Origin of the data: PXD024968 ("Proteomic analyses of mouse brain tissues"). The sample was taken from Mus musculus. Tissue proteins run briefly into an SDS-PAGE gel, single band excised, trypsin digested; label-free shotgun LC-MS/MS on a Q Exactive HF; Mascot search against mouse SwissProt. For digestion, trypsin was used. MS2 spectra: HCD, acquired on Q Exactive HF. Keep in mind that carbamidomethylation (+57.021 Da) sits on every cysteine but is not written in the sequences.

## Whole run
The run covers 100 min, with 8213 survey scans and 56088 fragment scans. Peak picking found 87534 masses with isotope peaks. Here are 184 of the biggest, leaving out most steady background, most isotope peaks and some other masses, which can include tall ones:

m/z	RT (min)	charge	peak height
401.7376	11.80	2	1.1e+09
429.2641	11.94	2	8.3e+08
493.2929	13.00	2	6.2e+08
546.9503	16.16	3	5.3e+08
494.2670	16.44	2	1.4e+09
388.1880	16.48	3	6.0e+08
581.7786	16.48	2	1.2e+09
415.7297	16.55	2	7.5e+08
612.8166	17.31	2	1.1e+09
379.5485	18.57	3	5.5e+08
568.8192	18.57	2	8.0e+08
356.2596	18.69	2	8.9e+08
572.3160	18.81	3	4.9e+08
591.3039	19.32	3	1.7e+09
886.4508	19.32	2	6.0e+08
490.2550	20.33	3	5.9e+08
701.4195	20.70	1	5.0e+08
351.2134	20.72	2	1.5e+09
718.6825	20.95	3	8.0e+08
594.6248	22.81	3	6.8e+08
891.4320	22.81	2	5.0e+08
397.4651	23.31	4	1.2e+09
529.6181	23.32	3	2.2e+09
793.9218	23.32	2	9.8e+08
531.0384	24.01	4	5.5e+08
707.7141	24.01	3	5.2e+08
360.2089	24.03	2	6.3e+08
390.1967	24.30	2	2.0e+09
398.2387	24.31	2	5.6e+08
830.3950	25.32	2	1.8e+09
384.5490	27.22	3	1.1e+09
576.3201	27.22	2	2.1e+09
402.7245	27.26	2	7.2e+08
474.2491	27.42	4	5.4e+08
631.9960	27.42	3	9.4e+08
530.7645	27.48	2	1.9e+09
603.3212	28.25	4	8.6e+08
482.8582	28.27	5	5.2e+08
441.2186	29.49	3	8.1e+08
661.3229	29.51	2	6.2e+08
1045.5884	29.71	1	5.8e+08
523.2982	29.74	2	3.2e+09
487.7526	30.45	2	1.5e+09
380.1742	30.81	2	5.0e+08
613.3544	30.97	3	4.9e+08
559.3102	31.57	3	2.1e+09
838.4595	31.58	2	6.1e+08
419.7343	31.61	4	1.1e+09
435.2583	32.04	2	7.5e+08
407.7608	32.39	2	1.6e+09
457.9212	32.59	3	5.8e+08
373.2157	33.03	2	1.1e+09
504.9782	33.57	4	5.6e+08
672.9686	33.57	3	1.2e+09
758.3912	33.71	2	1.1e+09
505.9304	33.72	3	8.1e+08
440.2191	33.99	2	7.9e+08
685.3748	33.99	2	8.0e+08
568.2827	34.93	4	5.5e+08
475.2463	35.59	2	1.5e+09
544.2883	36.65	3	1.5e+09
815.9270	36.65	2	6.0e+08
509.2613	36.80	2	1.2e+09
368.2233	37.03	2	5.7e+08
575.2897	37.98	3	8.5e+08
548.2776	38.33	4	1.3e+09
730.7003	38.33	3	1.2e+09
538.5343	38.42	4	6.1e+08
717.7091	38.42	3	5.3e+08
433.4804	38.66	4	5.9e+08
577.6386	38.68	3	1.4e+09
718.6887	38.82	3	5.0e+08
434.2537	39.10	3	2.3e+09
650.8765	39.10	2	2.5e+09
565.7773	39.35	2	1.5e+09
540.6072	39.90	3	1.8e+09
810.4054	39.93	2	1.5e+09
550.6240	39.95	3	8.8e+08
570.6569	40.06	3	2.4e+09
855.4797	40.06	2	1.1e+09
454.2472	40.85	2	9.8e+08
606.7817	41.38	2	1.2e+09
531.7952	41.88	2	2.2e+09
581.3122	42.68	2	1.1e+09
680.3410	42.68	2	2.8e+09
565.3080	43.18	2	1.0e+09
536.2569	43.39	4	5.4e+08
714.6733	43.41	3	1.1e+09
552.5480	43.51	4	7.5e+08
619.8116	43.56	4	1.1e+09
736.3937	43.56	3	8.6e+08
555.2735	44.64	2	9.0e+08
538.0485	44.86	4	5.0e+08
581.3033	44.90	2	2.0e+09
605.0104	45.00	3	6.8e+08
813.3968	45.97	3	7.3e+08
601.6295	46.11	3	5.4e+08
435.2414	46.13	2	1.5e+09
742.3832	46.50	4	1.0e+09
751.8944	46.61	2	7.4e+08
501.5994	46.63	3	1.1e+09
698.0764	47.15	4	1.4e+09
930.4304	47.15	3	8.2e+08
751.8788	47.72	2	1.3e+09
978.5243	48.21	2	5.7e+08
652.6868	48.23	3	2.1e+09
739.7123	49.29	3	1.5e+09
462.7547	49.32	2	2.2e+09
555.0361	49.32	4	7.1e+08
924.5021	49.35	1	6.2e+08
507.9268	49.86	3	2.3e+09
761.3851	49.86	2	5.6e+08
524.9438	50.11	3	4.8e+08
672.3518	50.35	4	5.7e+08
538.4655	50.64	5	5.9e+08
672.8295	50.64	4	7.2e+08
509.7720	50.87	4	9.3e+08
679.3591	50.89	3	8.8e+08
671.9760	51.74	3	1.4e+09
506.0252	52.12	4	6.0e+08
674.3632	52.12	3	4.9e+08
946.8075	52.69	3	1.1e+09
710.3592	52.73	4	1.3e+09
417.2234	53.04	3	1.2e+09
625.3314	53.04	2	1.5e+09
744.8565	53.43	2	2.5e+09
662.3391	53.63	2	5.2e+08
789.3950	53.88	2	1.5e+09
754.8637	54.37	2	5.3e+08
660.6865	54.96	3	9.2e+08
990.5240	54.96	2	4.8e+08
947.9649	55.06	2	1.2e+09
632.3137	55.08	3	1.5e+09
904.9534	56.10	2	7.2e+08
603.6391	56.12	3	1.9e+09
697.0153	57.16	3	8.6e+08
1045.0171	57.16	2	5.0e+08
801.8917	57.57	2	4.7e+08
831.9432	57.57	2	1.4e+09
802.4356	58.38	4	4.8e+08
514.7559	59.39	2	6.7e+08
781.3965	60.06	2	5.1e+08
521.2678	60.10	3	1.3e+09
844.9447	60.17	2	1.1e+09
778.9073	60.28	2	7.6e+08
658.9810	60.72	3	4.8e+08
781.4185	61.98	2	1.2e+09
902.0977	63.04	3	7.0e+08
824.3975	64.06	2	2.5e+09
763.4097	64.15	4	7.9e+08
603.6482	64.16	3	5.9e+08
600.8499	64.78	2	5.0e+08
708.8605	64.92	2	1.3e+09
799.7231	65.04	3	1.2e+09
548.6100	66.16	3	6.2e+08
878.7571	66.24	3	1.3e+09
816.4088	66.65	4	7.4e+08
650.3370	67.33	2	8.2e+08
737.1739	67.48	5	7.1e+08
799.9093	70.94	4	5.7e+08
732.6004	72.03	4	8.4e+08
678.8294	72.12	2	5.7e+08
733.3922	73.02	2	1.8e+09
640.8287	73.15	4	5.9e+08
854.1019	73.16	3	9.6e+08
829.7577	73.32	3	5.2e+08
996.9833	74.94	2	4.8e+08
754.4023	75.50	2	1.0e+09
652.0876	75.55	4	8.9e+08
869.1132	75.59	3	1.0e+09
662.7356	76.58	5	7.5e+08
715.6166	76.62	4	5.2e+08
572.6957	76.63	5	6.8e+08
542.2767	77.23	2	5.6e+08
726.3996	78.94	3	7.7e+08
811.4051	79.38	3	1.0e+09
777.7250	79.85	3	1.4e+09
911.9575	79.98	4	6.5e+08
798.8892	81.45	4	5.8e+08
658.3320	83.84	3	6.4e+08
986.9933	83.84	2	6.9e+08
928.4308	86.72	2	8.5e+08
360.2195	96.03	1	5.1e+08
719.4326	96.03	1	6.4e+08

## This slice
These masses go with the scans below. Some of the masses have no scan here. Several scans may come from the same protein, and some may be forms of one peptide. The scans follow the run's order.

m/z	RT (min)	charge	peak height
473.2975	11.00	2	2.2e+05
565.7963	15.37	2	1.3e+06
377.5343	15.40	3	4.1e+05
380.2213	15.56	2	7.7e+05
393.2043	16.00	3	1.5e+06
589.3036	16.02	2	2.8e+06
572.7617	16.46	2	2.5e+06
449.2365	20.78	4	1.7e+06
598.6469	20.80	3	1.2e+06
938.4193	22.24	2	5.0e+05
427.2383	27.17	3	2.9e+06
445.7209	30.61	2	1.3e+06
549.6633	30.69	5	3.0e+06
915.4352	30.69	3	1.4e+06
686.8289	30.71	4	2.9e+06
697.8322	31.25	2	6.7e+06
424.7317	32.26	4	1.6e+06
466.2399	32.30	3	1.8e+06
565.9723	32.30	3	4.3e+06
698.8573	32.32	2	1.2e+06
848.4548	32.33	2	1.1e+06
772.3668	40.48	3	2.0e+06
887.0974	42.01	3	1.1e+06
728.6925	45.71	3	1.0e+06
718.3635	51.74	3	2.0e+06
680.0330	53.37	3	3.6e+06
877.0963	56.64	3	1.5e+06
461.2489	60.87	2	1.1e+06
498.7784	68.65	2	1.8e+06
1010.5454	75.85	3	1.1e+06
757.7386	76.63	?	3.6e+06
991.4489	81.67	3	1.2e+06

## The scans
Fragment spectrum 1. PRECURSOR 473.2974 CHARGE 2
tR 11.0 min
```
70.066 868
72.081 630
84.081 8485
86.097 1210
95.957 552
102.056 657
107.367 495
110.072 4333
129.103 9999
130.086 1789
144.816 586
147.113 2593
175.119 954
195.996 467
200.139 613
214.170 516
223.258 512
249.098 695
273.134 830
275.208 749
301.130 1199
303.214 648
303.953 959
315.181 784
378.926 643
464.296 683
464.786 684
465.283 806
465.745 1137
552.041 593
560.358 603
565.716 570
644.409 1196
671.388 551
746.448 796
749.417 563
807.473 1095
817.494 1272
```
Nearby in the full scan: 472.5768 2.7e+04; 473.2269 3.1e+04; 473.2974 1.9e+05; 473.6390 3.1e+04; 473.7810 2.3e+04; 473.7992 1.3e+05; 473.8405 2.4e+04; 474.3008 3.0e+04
Call: KASVVWKK, probability 0.99
Fragment assignments:
y1 147.113
y2 275.208
y4 560.358
y7 817.494
b2 200.139
b6 671.388
y1-H2O 129.103
y1-NH3 130.086
parent-H2O²⁺ 464.296
parent-NH3²⁺ 464.786
imm(V) 72.081
imm(K-NH3) 84.081
parent-NH3²⁺ 13C 465.283

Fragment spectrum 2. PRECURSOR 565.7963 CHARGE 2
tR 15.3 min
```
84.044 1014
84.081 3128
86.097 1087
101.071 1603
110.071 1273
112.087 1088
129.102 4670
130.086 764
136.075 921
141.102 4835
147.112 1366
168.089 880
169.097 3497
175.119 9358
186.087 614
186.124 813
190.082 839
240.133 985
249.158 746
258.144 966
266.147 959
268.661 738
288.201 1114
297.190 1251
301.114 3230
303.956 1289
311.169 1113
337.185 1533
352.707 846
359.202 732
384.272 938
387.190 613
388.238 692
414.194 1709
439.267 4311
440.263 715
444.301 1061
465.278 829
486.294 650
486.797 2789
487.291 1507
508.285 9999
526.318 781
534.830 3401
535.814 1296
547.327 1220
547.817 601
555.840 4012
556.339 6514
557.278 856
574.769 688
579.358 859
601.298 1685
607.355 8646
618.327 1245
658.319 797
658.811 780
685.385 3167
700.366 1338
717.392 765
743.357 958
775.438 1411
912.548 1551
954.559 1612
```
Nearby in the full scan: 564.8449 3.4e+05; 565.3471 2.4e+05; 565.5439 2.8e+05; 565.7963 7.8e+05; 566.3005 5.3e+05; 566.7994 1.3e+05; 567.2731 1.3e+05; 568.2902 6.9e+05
Call: DGQLVTEGRR, probability 0.99
Fragment assignments:
y1 175.119
y3 388.238
y5 618.327
y6 717.392
y6²⁺ 359.202
y9²⁺ 508.285
b3 301.114
b4 414.194
b7 743.357
y5-NH3 601.298
y6-NH3 700.366
parent-NH3²⁺ 557.278
imm(E-H2O) 84.044
imm(L/I) 86.097
imm(Q) 101.071
imm(R-NH3) 112.087

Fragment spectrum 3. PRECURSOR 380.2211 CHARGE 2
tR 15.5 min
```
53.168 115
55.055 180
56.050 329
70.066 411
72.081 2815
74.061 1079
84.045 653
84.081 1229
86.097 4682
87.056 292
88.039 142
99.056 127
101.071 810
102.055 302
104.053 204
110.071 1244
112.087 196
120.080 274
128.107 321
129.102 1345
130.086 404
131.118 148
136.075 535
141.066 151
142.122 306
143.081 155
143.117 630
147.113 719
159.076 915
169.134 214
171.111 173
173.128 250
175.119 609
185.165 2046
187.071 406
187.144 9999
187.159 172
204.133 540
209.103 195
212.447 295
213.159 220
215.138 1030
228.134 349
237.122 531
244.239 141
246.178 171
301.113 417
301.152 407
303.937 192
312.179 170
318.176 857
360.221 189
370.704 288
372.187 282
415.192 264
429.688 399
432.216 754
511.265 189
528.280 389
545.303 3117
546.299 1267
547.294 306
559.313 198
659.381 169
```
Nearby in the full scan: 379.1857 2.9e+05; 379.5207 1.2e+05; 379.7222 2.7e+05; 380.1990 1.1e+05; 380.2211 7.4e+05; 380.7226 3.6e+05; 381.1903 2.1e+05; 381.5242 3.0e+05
Call: TILNNGK, probability 0.99
Fragment assignments:
y1 147.113
y2 204.133
y3 318.176
y4 432.216
y5 545.303
b2 215.138
y1-H2O 129.102
y1-NH3 130.086
y3-NH3 301.152
y4-NH3 415.192
y5-NH3 528.280
a1 74.061
a2 187.144
int. LN 228.134
imm(K-NH3) 84.081
imm(L/I) 86.097
imm(N) 87.056

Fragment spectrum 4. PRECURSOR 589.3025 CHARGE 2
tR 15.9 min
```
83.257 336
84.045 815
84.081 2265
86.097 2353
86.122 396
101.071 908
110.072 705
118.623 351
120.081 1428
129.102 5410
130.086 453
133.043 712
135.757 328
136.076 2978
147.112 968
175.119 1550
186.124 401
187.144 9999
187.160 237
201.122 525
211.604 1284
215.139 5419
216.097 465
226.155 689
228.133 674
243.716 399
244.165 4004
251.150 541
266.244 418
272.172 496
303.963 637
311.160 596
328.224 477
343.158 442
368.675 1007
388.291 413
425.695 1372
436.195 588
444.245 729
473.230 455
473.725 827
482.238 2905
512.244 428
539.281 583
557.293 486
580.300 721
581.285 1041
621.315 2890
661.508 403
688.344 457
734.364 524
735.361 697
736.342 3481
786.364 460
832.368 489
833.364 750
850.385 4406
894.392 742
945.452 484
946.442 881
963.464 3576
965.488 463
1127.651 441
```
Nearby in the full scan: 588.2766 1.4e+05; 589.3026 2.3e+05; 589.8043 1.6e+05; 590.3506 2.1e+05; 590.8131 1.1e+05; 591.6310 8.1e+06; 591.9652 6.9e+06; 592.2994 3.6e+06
Against scan 3, the neutral mass is about 418.16 Da heavier. The peaks in common include scan 3's b2. Moved by the same mass: that scan's y3 to 736.342 (y6 here), y4 to 850.385 (y7 here), y5 to 963.464 (y8 here).
Call: TILNN[Deamidated]GKTCR, probability 0.99
Fragment assignments:
y1 175.119
y3 436.195
y5 621.315
y5²⁺ 311.160
y6 736.342
y6²⁺ 368.675
y7 850.385
y7²⁺ 425.695
y8 963.464
y8²⁺ 482.238
b2 215.139
b3 328.224
b5 557.293
y7-H2O 832.368
y7-NH3 833.364
y8-H2O 945.452
y8-NH3 946.442
y8-H2O²⁺ 473.230
y8-NH3²⁺ 473.725
b5-H2O 539.281
a2 187.144
parent-H2O²⁺ 580.300
int. GK 186.124
int. LN 228.133
imm(K-NH3) 84.081
imm(L/I) 86.097
imm(C(cam)) 133.043

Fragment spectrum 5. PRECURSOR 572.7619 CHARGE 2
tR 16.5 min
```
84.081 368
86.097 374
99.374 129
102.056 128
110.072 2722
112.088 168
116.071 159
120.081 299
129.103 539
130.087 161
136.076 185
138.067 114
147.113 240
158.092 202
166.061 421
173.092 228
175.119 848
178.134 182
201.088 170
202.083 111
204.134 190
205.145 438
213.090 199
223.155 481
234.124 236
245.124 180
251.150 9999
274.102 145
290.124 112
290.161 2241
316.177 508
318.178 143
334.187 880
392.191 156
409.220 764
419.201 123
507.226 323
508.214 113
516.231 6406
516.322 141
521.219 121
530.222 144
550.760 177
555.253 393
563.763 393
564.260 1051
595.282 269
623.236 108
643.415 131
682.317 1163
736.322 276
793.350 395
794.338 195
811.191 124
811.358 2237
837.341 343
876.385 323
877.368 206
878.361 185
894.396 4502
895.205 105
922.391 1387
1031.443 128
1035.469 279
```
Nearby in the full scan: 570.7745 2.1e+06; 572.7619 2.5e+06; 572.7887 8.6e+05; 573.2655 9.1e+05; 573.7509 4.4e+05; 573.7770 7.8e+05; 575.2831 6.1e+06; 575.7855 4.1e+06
Call: HLASEEESSR, probability 0.55
Fragment assignments:
y1 175.119
b2 251.150
b4 409.220
y1-NH3 158.092
y2-NH3 245.124
a2 223.155
parent-H2O²⁺ 563.763
imm(L/I) 86.097
imm(E) 102.056
imm(H) 110.072
imm(R-NH3) 112.088

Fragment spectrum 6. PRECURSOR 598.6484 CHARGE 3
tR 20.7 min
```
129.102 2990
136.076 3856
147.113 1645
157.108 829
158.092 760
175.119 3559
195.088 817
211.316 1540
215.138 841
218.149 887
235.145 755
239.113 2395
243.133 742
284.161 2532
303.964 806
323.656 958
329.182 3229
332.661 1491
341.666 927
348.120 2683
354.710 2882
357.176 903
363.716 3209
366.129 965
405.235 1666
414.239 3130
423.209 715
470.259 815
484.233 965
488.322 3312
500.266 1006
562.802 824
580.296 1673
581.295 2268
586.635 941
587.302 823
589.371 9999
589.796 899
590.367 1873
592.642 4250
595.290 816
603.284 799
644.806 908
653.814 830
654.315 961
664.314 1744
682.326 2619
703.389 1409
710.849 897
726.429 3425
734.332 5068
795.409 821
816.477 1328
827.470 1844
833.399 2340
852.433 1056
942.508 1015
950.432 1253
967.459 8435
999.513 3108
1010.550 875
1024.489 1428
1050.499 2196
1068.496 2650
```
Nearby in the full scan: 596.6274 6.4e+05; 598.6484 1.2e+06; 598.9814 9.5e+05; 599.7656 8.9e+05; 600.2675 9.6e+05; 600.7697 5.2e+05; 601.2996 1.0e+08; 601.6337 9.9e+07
Call: RHEATSLGDTHTLTVR, probability 0.99
Fragment assignments:
y1 175.119
y4 488.322
y5 589.371
y6 726.429
y6²⁺ 363.716
y7 827.470
y7²⁺ 414.239
y8 942.508
y9 999.513
y9²⁺ 500.266
b3 423.209
b5 595.290
b6 682.326
b6²⁺ 341.666
b7 795.409
b8 852.433
b9 967.459
b9²⁺ 484.233
b10 1068.496
b11²⁺ 603.284
b12²⁺ 653.814
y1-H2O 157.108
y1-NH3 158.092
y6-H2O²⁺ 354.710
y7-H2O²⁺ 405.235
b4-NH3²⁺ 239.113
b6-H2O 664.314
b6-H2O²⁺ 332.661
b9-NH3 950.432
b10-H2O 1050.499
b12-H2O²⁺ 644.806
parent-H2O³⁺ 592.642
int. TL 215.138
b12²⁺ 13C 654.315

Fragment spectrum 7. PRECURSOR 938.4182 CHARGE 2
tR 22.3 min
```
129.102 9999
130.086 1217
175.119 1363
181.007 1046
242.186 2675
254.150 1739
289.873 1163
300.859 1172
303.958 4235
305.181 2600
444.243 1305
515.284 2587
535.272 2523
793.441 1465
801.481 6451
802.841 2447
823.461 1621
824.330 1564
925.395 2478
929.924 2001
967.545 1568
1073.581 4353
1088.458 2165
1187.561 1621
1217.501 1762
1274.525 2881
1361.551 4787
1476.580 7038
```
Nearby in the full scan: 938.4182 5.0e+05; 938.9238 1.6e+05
Call: ASLKDSGEYTCETEASK, probability 0.99
Fragment assignments:
y3 305.181
y5 535.272
y8 925.395
y9 1088.458
y10 1217.501
y11 1274.525
y12 1361.551
y13 1476.580
y14²⁺ 802.841
b5 515.284
y1-H2O 129.102
y1-NH3 130.086
b3-H2O 254.150
int. LK 242.186
int. SLKD 444.243

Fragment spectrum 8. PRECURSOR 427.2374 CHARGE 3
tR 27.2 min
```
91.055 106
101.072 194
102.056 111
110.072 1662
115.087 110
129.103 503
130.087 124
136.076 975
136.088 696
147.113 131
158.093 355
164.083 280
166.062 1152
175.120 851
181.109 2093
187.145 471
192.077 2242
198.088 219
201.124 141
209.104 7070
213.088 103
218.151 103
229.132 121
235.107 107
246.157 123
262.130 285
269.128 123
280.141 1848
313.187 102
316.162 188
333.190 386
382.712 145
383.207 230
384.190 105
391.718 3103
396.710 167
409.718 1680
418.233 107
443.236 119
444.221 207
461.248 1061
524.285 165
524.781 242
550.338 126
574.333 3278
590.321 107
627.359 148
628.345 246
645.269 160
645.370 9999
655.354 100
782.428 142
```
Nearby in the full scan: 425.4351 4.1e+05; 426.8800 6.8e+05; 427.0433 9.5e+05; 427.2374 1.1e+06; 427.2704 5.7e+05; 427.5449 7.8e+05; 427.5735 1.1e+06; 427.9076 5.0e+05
Call: TLQSGDKYVLR, probability 0.60
Fragment assignments:
y1 175.120
y4 550.338
y1-NH3 158.093
y9-H2O²⁺ 524.285
y9-NH3²⁺ 524.781
a2 187.145
imm(Q) 101.072
imm(Y) 136.076

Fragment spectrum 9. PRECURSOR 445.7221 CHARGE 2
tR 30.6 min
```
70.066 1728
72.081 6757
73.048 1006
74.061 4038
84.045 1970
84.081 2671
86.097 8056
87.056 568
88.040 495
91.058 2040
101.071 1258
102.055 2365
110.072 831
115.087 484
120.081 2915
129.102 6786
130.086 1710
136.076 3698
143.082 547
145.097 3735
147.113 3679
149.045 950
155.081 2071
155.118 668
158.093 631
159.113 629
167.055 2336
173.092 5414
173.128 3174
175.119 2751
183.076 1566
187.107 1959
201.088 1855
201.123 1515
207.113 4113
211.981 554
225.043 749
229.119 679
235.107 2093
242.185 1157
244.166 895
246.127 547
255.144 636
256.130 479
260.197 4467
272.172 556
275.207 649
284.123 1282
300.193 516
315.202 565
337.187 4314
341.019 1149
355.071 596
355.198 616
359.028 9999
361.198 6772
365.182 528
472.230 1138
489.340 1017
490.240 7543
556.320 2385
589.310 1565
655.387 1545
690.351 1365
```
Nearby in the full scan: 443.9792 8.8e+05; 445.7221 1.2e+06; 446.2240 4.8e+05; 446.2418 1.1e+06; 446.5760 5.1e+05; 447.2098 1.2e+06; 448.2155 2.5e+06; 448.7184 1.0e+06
Call: EATVEWR, probability 0.99
Fragment assignments:
y1 175.119
y2 361.198
y3 490.240
y4 589.310
y5 690.351
b2 201.088
y1-NH3 158.093
y3-H2O 472.230
b2-H2O 183.076
b3-H2O 284.123
a1 102.055
a2 173.092
imm(V) 72.081
imm(T) 74.061
imm(E-H2O) 84.045

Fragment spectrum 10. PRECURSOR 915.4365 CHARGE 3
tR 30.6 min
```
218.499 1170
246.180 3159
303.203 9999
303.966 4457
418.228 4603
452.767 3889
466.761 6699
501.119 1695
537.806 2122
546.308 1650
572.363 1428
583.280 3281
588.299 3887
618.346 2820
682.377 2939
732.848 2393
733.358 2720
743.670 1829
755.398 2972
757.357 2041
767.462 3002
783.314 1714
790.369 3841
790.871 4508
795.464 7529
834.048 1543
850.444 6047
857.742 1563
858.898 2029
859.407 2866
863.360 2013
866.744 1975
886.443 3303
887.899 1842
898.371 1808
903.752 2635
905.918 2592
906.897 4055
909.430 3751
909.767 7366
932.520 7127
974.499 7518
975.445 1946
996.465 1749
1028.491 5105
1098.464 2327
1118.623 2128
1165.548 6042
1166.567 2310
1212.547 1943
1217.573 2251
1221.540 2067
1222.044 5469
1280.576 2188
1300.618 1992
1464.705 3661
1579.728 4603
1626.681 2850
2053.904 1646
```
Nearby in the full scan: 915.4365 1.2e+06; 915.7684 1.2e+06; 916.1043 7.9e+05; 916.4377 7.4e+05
Call: LRQFHLHWGSSDDHGSEHTVDGVK, probability 0.99
Fragment assignments:
y2 246.180
y3 303.203
y4 418.228
y6 618.346
y7 755.398
y10 1028.491
y11 1165.548
y11²⁺ 583.280
y12 1280.576
y16 1626.681
y17²⁺ 906.897
b5 682.377
b6 795.464
b7 932.520
b7²⁺ 466.761
b12 1464.705
b12²⁺ 732.848
b13 1579.728
b13²⁺ 790.369
b14²⁺ 858.898
b21²⁺ 1221.540
y17-NH3²⁺ 898.371
b21-H2O²⁺ 1212.547
a6 767.462
parent-H2O³⁺ 909.430
parent-NH3³⁺ 909.767
b13²⁺ 13C 790.871
b14²⁺ 13C 859.407
b21²⁺ 13C 1222.044

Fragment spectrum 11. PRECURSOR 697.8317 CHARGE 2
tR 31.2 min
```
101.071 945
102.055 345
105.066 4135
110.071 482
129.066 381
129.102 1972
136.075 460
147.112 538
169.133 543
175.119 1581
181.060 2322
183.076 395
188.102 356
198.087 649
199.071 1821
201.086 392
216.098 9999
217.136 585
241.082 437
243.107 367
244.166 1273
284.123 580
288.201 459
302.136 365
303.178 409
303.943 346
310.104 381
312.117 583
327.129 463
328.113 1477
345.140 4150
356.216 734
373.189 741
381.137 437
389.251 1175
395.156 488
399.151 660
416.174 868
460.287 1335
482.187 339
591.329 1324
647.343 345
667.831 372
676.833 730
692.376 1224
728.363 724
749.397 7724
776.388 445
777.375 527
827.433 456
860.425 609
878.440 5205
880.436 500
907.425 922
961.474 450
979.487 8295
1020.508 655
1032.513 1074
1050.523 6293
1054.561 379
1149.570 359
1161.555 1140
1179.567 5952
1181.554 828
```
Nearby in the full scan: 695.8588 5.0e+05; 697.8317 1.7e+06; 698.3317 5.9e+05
Call: SQEATEGTMATLR, probability 0.99
Fragment assignments:
y1 175.119
y2 288.201
y3 389.251
y4 460.287
y5 591.329
y6 692.376
y7 749.397
y8 878.440
y9 979.487
y10 1050.523
y11 1179.567
b2 216.098
b3 345.140
b4 416.174
y8-H2O 860.425
y9-H2O 961.474
y10-H2O 1032.513
y11-H2O 1161.555
b2-H2O 198.087
b2-NH3 199.071
b3-H2O 327.129
b3-NH3 328.113
b4-NH3 399.151
a2 188.102
int. EA-H2O 183.076
int. EA 201.086
int. EAT-H2O 284.123
int. EAT 302.136
imm(Q) 101.071
imm(E) 102.055

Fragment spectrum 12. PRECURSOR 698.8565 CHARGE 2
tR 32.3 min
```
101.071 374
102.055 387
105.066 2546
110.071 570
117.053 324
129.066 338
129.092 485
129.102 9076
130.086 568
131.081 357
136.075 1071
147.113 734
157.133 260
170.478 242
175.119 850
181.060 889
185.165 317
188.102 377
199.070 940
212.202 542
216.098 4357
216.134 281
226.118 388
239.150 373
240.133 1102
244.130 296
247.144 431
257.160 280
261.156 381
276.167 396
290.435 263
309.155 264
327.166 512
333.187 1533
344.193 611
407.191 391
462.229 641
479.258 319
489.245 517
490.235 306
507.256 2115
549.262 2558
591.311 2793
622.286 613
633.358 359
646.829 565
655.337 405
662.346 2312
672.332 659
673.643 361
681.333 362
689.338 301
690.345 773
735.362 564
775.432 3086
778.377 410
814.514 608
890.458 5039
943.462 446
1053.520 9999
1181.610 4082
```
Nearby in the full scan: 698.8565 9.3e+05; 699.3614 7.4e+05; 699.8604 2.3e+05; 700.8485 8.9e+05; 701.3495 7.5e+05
Call: SQKYDLLSEGTR, probability 0.99
Fragment assignments:
y1 175.119
y2 276.167
y3 333.187
y4 462.229
y5 549.262
y6 662.346
y7 775.432
y8 890.458
y9 1053.520
y10 1181.610
y10²⁺ 591.311
y11²⁺ 655.337
b2 216.098
b3 344.193
b4 507.256
b5 622.286
b6 735.362
y11-NH3²⁺ 646.829
b2-NH3 199.070
b3-NH3 327.166
b4-H2O 489.245
a2 188.102
a4 479.258
parent-NH3²⁺ 690.345
int. QK 257.160
int. KYD 407.191
imm(Q) 101.071
imm(E) 102.055
imm(Y) 136.075

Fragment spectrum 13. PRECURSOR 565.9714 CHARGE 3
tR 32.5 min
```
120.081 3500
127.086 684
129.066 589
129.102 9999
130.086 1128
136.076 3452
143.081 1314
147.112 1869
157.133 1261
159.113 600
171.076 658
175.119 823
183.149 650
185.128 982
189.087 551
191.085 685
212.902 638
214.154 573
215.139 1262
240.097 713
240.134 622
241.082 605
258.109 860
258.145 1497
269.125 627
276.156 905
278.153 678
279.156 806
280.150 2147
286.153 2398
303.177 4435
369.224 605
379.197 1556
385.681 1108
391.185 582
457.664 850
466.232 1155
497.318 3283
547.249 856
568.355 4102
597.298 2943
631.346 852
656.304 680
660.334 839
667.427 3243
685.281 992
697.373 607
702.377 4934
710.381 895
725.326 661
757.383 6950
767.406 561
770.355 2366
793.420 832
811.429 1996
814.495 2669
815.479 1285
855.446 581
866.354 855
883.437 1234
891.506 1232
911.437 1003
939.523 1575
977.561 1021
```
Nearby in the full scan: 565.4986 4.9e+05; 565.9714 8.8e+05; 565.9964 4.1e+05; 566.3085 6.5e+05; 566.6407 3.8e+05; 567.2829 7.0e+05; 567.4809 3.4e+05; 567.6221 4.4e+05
Call: ERPVDITKPLEDQR, probability 0.99
Fragment assignments:
y1 175.119
y2 303.177
y4 547.249
y5 660.334
y6 757.383
y6²⁺ 379.197
b2 286.153
b5 597.298
b6 710.381
b7 811.429
b8 939.523
b12²⁺ 697.373
b2-NH3 269.125
b7-H2O 793.420
b11-NH3²⁺ 631.346

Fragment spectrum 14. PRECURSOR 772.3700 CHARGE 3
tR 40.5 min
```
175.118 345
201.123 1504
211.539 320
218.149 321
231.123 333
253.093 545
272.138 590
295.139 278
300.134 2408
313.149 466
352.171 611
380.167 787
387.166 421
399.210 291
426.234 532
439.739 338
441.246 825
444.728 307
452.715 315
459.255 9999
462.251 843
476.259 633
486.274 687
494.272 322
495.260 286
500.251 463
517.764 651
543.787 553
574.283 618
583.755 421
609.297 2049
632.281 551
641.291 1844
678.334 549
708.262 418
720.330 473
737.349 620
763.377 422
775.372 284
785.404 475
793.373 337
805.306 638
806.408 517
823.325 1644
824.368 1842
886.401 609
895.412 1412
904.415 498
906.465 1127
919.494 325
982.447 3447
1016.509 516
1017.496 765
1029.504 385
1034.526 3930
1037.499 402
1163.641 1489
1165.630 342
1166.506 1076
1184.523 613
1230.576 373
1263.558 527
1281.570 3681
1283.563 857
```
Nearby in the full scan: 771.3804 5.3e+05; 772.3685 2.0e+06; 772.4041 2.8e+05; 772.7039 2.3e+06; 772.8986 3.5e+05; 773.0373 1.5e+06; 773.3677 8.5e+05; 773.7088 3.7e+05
Call: DIKHDPSLQPW[Oxidation]SASYDPGSAK, probability 0.75
Fragment assignments:
y2 218.149
y5 459.255
y6 574.283
y7 737.349
y8 824.368
y9 895.412
y10 982.447
y11 1184.523
y12 1281.570
y12²⁺ 641.291
b4 494.272
b5 609.297
b7 793.373
b8 906.465
b9 1034.526
b9²⁺ 517.764
y5-H2O 441.246
y11-H2O 1166.506
y11-H2O²⁺ 583.755
y12-H2O 1263.558
y12-H2O²⁺ 632.281
b4-H2O 476.259
b7-H2O 775.372
b8-H2O²⁺ 444.728
b9-H2O 1016.509
b9-NH3 1017.496
a2 201.123
int. HD 253.093
int. PW[Oxidation]-CO 272.138
int. PW[Oxidation] 300.134
int. PGSA 313.149
int. PW[Oxidation]S 387.166
int. PSLQ 426.234

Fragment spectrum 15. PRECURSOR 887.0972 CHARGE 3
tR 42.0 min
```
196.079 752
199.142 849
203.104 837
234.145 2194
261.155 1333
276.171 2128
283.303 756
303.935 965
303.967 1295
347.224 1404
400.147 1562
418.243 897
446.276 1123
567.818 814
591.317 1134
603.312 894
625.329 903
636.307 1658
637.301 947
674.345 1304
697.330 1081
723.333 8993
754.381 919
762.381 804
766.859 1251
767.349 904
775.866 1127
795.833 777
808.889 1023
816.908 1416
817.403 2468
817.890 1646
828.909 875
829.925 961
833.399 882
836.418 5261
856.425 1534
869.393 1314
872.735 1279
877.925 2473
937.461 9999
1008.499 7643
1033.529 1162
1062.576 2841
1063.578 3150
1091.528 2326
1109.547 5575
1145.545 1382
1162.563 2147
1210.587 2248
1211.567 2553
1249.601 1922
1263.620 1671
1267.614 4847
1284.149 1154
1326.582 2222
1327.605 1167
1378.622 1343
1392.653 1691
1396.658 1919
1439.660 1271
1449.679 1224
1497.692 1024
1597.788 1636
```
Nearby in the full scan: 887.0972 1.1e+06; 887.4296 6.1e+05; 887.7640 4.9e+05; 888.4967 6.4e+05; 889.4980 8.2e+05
Call: FKDSLKNEEATEGTTATLSCELSK, probability 0.99
Fragment assignments:
y2 234.145
y3 347.224
y5 636.307
y6 723.333
y7 836.418
y8 937.461
y9 1008.499
y10 1109.547
y11 1210.587
y12 1267.614
y13 1396.658
y14 1497.692
b2 276.171
b5 591.317
b9 1091.528
b10 1162.563
b11 1263.620
b12 1392.653
b13 1449.679
b14²⁺ 775.866
y12-H2O 1249.601
b10-NH3 1145.545
b14-H2O²⁺ 766.859
b14-NH3²⁺ 767.349
b15-H2O²⁺ 817.403
b15-NH3²⁺ 817.890

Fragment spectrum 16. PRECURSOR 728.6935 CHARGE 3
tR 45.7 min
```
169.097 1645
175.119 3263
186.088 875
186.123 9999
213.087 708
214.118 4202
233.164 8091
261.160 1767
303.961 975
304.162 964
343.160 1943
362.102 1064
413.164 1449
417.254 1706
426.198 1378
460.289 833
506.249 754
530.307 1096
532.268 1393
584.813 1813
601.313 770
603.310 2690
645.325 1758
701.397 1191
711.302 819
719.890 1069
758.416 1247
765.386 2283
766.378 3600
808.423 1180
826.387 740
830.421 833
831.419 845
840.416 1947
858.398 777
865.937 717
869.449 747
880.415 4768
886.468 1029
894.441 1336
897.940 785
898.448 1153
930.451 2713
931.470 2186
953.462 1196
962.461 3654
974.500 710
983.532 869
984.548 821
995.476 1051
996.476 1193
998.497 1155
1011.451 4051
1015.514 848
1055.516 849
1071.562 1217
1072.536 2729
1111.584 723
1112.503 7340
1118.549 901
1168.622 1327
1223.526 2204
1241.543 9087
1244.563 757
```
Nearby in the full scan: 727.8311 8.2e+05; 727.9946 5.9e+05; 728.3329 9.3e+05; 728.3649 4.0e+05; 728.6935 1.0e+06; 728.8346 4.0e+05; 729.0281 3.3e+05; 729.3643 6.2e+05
Call: FIEDLRSQEATEGTM[Oxidation]ATLR, probability 0.99
Fragment assignments:
y1 175.119
y4 460.289
y5²⁺ 304.162
y7 765.386
y8 894.441
y9 995.476
y15²⁺ 840.416
y16²⁺ 897.940
y17²⁺ 962.461
b2 261.160
b9 1118.549
y3-H2O²⁺ 186.123
y7-CH4SO 701.397
y15-CH4SO²⁺ 808.423
y15-H2O²⁺ 831.419
y16-CH4SO²⁺ 865.937
y17-H2O²⁺ 953.462
b18-H2O²⁺ 996.476
a2 233.164
y16²⁺ 13C 898.448
Apparently also in the isolation window: NVETMNYADIER [z=2] - b2 214.118, b3 343.160, y5 603.310, y6 766.378, y7 880.415, y8 1011.451, y9 1112.503, y10 1241.543

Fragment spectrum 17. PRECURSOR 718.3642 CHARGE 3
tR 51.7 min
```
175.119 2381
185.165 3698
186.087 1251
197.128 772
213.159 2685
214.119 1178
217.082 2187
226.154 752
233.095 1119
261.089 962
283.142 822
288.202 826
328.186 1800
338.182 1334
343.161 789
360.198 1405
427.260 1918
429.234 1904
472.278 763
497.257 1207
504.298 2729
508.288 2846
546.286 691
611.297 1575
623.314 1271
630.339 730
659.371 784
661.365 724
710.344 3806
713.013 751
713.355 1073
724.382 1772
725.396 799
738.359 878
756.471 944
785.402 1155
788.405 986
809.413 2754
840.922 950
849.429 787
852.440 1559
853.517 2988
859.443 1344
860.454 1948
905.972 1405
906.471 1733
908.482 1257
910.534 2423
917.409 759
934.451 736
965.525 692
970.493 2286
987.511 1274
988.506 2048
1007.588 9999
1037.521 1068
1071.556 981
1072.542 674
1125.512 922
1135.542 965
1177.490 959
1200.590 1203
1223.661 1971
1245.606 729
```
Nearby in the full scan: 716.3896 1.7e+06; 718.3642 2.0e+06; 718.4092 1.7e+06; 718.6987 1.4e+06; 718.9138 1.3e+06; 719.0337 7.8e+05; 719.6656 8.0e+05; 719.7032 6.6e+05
Call: GGVELQSGPKYEVVSDGLYR, probability 0.99
Fragment assignments:
y1 175.119
y2 338.182
y4 508.288
y5 623.314
y6 710.344
y7 809.413
y8 908.482
y9 1037.521
y10 1200.590
y14²⁺ 785.402
y15²⁺ 849.429
y16²⁺ 905.972
y17²⁺ 970.493
b3 214.119
b4 343.161
b12 1245.606
y15-NH3²⁺ 840.922
y16²⁺ 13C 906.471
Apparently also in the isolation window: VLDTPGPPVNVTVK [z=2] - b2 213.159, b3 328.186, b4 429.234, y8 853.517, y9 910.534, y10 1007.588, y12 1223.661

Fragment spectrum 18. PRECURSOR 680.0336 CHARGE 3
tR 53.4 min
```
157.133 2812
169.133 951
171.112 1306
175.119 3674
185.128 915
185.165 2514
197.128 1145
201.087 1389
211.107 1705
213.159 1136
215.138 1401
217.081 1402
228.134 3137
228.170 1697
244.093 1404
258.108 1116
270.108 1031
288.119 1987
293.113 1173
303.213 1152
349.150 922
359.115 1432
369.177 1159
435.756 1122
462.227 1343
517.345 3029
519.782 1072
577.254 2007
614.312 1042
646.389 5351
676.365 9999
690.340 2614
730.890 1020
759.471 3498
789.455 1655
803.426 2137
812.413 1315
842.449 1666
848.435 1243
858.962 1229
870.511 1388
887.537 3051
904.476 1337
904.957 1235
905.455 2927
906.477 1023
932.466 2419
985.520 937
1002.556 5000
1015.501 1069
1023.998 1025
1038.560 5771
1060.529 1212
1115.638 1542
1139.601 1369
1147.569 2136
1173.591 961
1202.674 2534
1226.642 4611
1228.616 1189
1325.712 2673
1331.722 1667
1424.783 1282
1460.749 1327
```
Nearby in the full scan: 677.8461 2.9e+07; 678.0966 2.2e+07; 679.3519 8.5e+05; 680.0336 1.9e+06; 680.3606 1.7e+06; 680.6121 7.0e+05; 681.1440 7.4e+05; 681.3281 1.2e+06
Call: VQAESVVVSTPVQEFYKK, probability 0.90
Fragment assignments:
y6 842.449
y8 1038.560
y8²⁺ 519.782
y9 1139.601
y10 1226.642
y11 1325.712
y12 1424.783
b2 228.134
b6 614.312
b2-NH3 211.107

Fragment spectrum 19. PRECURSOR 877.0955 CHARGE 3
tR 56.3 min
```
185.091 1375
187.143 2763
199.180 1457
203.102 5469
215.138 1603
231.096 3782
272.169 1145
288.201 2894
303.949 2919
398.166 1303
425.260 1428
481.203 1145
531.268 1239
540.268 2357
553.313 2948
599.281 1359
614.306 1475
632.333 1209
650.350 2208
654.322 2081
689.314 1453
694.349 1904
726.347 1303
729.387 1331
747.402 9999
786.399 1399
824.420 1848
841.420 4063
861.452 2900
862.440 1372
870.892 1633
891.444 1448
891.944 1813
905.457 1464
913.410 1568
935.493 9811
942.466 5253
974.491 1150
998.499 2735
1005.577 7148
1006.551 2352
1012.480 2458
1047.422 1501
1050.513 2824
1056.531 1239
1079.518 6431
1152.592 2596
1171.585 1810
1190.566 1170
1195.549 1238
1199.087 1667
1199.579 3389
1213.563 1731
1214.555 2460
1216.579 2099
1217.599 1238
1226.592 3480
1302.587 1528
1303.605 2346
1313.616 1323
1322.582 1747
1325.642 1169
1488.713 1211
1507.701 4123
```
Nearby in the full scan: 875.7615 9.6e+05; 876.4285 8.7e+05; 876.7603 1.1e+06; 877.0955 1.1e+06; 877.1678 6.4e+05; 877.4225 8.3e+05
Call: unidentified
Seems to contain ions of: TEGGATVTVKDDQVFSMNPPKYDK [z=3] - b2 231.096, y5 650.350, y6 747.402, y7 861.452, y9 1079.518, y10 1226.592

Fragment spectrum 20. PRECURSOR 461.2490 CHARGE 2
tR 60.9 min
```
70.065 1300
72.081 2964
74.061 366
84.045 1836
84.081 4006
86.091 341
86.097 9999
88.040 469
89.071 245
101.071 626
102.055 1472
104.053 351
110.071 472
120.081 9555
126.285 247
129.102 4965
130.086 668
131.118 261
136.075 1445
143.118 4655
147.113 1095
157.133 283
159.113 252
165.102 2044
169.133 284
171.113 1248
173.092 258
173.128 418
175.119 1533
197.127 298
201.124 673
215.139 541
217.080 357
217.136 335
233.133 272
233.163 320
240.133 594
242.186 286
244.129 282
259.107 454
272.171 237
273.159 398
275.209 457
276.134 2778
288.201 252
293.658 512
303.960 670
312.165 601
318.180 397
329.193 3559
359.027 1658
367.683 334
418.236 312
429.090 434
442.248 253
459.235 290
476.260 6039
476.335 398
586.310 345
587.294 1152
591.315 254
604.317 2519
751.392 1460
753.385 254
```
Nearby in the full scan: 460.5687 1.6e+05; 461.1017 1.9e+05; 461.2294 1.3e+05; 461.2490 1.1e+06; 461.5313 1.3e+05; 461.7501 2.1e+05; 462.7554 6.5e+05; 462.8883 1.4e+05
Call: GLFQFPGR, probability 0.99
Fragment assignments:
y1 175.119
y3 329.193
y4 476.260
y5 604.317
y6 751.392
b2 171.113
b3 318.180
y3-NH3 312.165
y4-NH3 459.235
y5-NH3 587.294
y6-NH3²⁺ 367.683
a2 143.118
int. FQ 276.134
imm(P) 70.065
imm(Q-NH3) 84.045
imm(L/I) 86.097
imm(Q) 101.071
imm(F) 120.081

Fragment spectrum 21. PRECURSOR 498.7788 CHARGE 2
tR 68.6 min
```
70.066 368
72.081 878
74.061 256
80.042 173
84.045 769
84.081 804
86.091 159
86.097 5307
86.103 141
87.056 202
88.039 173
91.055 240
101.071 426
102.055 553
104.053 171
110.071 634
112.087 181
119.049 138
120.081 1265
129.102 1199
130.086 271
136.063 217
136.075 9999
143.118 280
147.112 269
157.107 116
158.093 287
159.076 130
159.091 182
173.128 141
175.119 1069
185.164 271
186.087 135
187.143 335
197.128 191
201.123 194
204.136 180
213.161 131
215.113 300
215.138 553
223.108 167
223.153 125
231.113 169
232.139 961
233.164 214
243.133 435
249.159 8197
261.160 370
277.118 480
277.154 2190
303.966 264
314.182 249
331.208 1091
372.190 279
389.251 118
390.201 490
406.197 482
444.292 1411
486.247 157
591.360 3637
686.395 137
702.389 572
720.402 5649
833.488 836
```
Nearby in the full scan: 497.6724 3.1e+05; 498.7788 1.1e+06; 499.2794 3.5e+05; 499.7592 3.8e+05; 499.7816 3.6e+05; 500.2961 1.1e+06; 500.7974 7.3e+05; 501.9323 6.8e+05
Call: YLEFLVGR, probability 0.99
Fragment assignments:
y1 175.119
y2 232.139
y3 331.208
y4 444.292
y5 591.360
y6 720.402
y7 833.488
b2 277.154
b3 406.197
y1-H2O 157.107
y1-NH3 158.093
y2-NH3 215.113
y3-NH3 314.182
y6-H2O 702.389
a2 249.159
int. LV-CO 185.164
int. LV 213.161
int. LE-CO 215.138
int. FL-CO 233.164
int. LE 243.133
int. FL 261.160
int. EF 277.118
int. LEF-H2O 372.190
int. LEF 390.201
imm(V) 72.081
imm(E-H2O) 84.045
imm(L/I) 86.097
imm(E) 102.055
imm(R-NH3) 112.087
imm(F) 120.081
imm(Y) 136.075

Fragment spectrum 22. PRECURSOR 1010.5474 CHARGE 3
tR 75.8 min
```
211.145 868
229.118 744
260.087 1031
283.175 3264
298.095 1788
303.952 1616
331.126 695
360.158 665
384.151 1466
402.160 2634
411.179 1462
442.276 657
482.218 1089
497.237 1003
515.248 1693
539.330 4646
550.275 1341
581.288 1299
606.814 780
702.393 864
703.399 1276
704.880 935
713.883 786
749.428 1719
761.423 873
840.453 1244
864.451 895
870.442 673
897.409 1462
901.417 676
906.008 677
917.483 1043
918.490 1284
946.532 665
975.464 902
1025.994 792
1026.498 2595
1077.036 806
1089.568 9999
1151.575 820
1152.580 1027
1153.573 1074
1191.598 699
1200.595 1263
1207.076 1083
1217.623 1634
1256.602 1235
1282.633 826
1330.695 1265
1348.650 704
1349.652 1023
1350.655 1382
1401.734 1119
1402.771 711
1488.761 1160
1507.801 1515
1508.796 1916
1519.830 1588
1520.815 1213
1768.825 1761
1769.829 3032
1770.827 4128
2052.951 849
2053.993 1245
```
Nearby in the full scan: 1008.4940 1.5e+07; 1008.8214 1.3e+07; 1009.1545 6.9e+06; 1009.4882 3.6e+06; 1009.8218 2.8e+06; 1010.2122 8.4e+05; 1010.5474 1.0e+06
Call: CHLAVQGPVHILTLSALQPQDSGLVAFR selected as M+2, probability 0.99
Fragment assignments:
y7 749.428
y8 864.451
y10 1089.568
y11 1217.623
y12 1330.695
y13 1401.734
y14 1488.761
b2 298.095
b3 411.179
b4 482.218
b5 581.288
b10²⁺ 550.275
b11²⁺ 606.814
b13²⁺ 713.883
b17²⁺ 906.008
y11-NH3 1200.595
b13-H2O²⁺ 704.880
b14-H2O²⁺ 761.423
b16-H2O²⁺ 840.453
int. DSG 260.087
int. QDS 331.126

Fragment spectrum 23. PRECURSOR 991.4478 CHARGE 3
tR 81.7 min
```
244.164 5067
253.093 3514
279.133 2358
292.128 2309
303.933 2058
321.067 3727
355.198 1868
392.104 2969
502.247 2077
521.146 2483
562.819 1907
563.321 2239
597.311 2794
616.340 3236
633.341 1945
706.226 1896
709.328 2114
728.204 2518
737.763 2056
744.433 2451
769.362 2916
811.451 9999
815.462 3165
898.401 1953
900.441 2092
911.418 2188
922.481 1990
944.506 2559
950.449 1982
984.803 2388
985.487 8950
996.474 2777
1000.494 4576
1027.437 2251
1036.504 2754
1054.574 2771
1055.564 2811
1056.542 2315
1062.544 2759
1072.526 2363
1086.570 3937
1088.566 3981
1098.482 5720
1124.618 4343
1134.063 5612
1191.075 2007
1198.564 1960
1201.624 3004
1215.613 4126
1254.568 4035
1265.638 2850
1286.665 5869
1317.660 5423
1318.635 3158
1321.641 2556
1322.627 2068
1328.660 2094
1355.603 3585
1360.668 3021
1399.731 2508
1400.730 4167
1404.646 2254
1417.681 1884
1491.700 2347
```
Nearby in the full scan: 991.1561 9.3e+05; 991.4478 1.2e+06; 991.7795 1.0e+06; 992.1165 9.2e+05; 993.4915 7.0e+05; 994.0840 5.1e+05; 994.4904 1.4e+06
Call: CHEAGWLATTEFTITGVAEEGDFQFR, probability 0.90
Fragment assignments:
y4 597.311
y6 769.362
y7 898.401
y8 1027.437
y9 1098.482
y11 1254.568
y12 1355.603

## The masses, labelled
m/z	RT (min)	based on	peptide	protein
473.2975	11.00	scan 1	KASVVWKK	Obscn
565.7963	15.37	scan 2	DGQLVTEGRR	Obscn
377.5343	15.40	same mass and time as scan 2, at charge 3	DGQLVTEGRR	Obscn
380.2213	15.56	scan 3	TILNNGK	Ca3
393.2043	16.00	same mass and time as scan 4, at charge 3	TILNN[Deamidated]GKTCR	Ca3
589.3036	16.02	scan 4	TILNN[Deamidated]GKTCR	Ca3
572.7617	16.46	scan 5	HLASEEESSR (uncertain)	Obscn, if the peptide is right
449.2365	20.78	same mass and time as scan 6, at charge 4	RHEATSLGDTHTLTVR	Obscn
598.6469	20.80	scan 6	RHEATSLGDTHTLTVR	Obscn
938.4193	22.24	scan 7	ASLKDSGEYTCETEASK	Obscn
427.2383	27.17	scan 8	TLQSGDKYVLR (uncertain)	Obscn, if the peptide is right
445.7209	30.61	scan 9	EATVEWR	Obscn
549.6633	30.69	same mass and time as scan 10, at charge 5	LRQFHLHWGSSDDHGSEHTVDGVK	Ca3
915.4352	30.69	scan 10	LRQFHLHWGSSDDHGSEHTVDGVK	Ca3
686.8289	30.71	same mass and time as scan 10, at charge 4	LRQFHLHWGSSDDHGSEHTVDGVK	Ca3
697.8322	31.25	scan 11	SQEATEGTMATLR	Obscn
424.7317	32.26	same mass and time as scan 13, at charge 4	ERPVDITKPLEDQR	Obscn
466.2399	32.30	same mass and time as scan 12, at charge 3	SQKYDLLSEGTR	Obscn
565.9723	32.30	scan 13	ERPVDITKPLEDQR	Obscn
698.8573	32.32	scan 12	SQKYDLLSEGTR	Obscn
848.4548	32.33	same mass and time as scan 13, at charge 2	ERPVDITKPLEDQR	Obscn
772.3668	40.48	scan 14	DIKHDPSLQPW[Oxidation]SASYDPGSAK (uncertain)	Ca3, if the peptide is right
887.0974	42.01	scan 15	FKDSLKNEEATEGTTATLSCELSK	Obscn
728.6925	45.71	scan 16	FIEDLRSQEATEGTM[Oxidation]ATLR	Obscn
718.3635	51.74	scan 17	GGVELQSGPKYEVVSDGLYR	Obscn
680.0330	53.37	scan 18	VQAESVVVSTPVQEFYKK	Obscn
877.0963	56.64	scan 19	unassigned	-
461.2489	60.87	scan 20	GLFQFPGR	Obscn
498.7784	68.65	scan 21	YLEFLVGR	Obscn
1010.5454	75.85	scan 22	CHLAVQGPVHILTLSALQPQDSGLVAFR selected as M+2	Obscn
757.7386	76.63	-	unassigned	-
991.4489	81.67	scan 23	CHEAGWLATTEFTITGVAEEGDFQFR	Obscn

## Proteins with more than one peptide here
- Scans 1, 2, 6, 7, 9, 11, 12, 13, 15, 16, 17, 18, 20, 21, 22 and 23: 16 peptides of Obscurin (Obscn, A2AAJ9). These scans cover residues 272-281, 561-586, 2197-2212, 2555-2582, 2757-2776, 3256-3269, 3301-3312, 3320-3336, 3884-3907, 4133-4151, 4421-4427, 4773-4780, 6730-6755 and 8318-8325 of its 8886 residues. Scans 5 and 8 may belong here too.
- Scans 3, 4 and 10: 3 peptides of Carbonic anhydrase 3 (Ca3, P16015). These scans cover residues 58-67 and 90-113 of its 260 residues. Scan 14 may belong here too.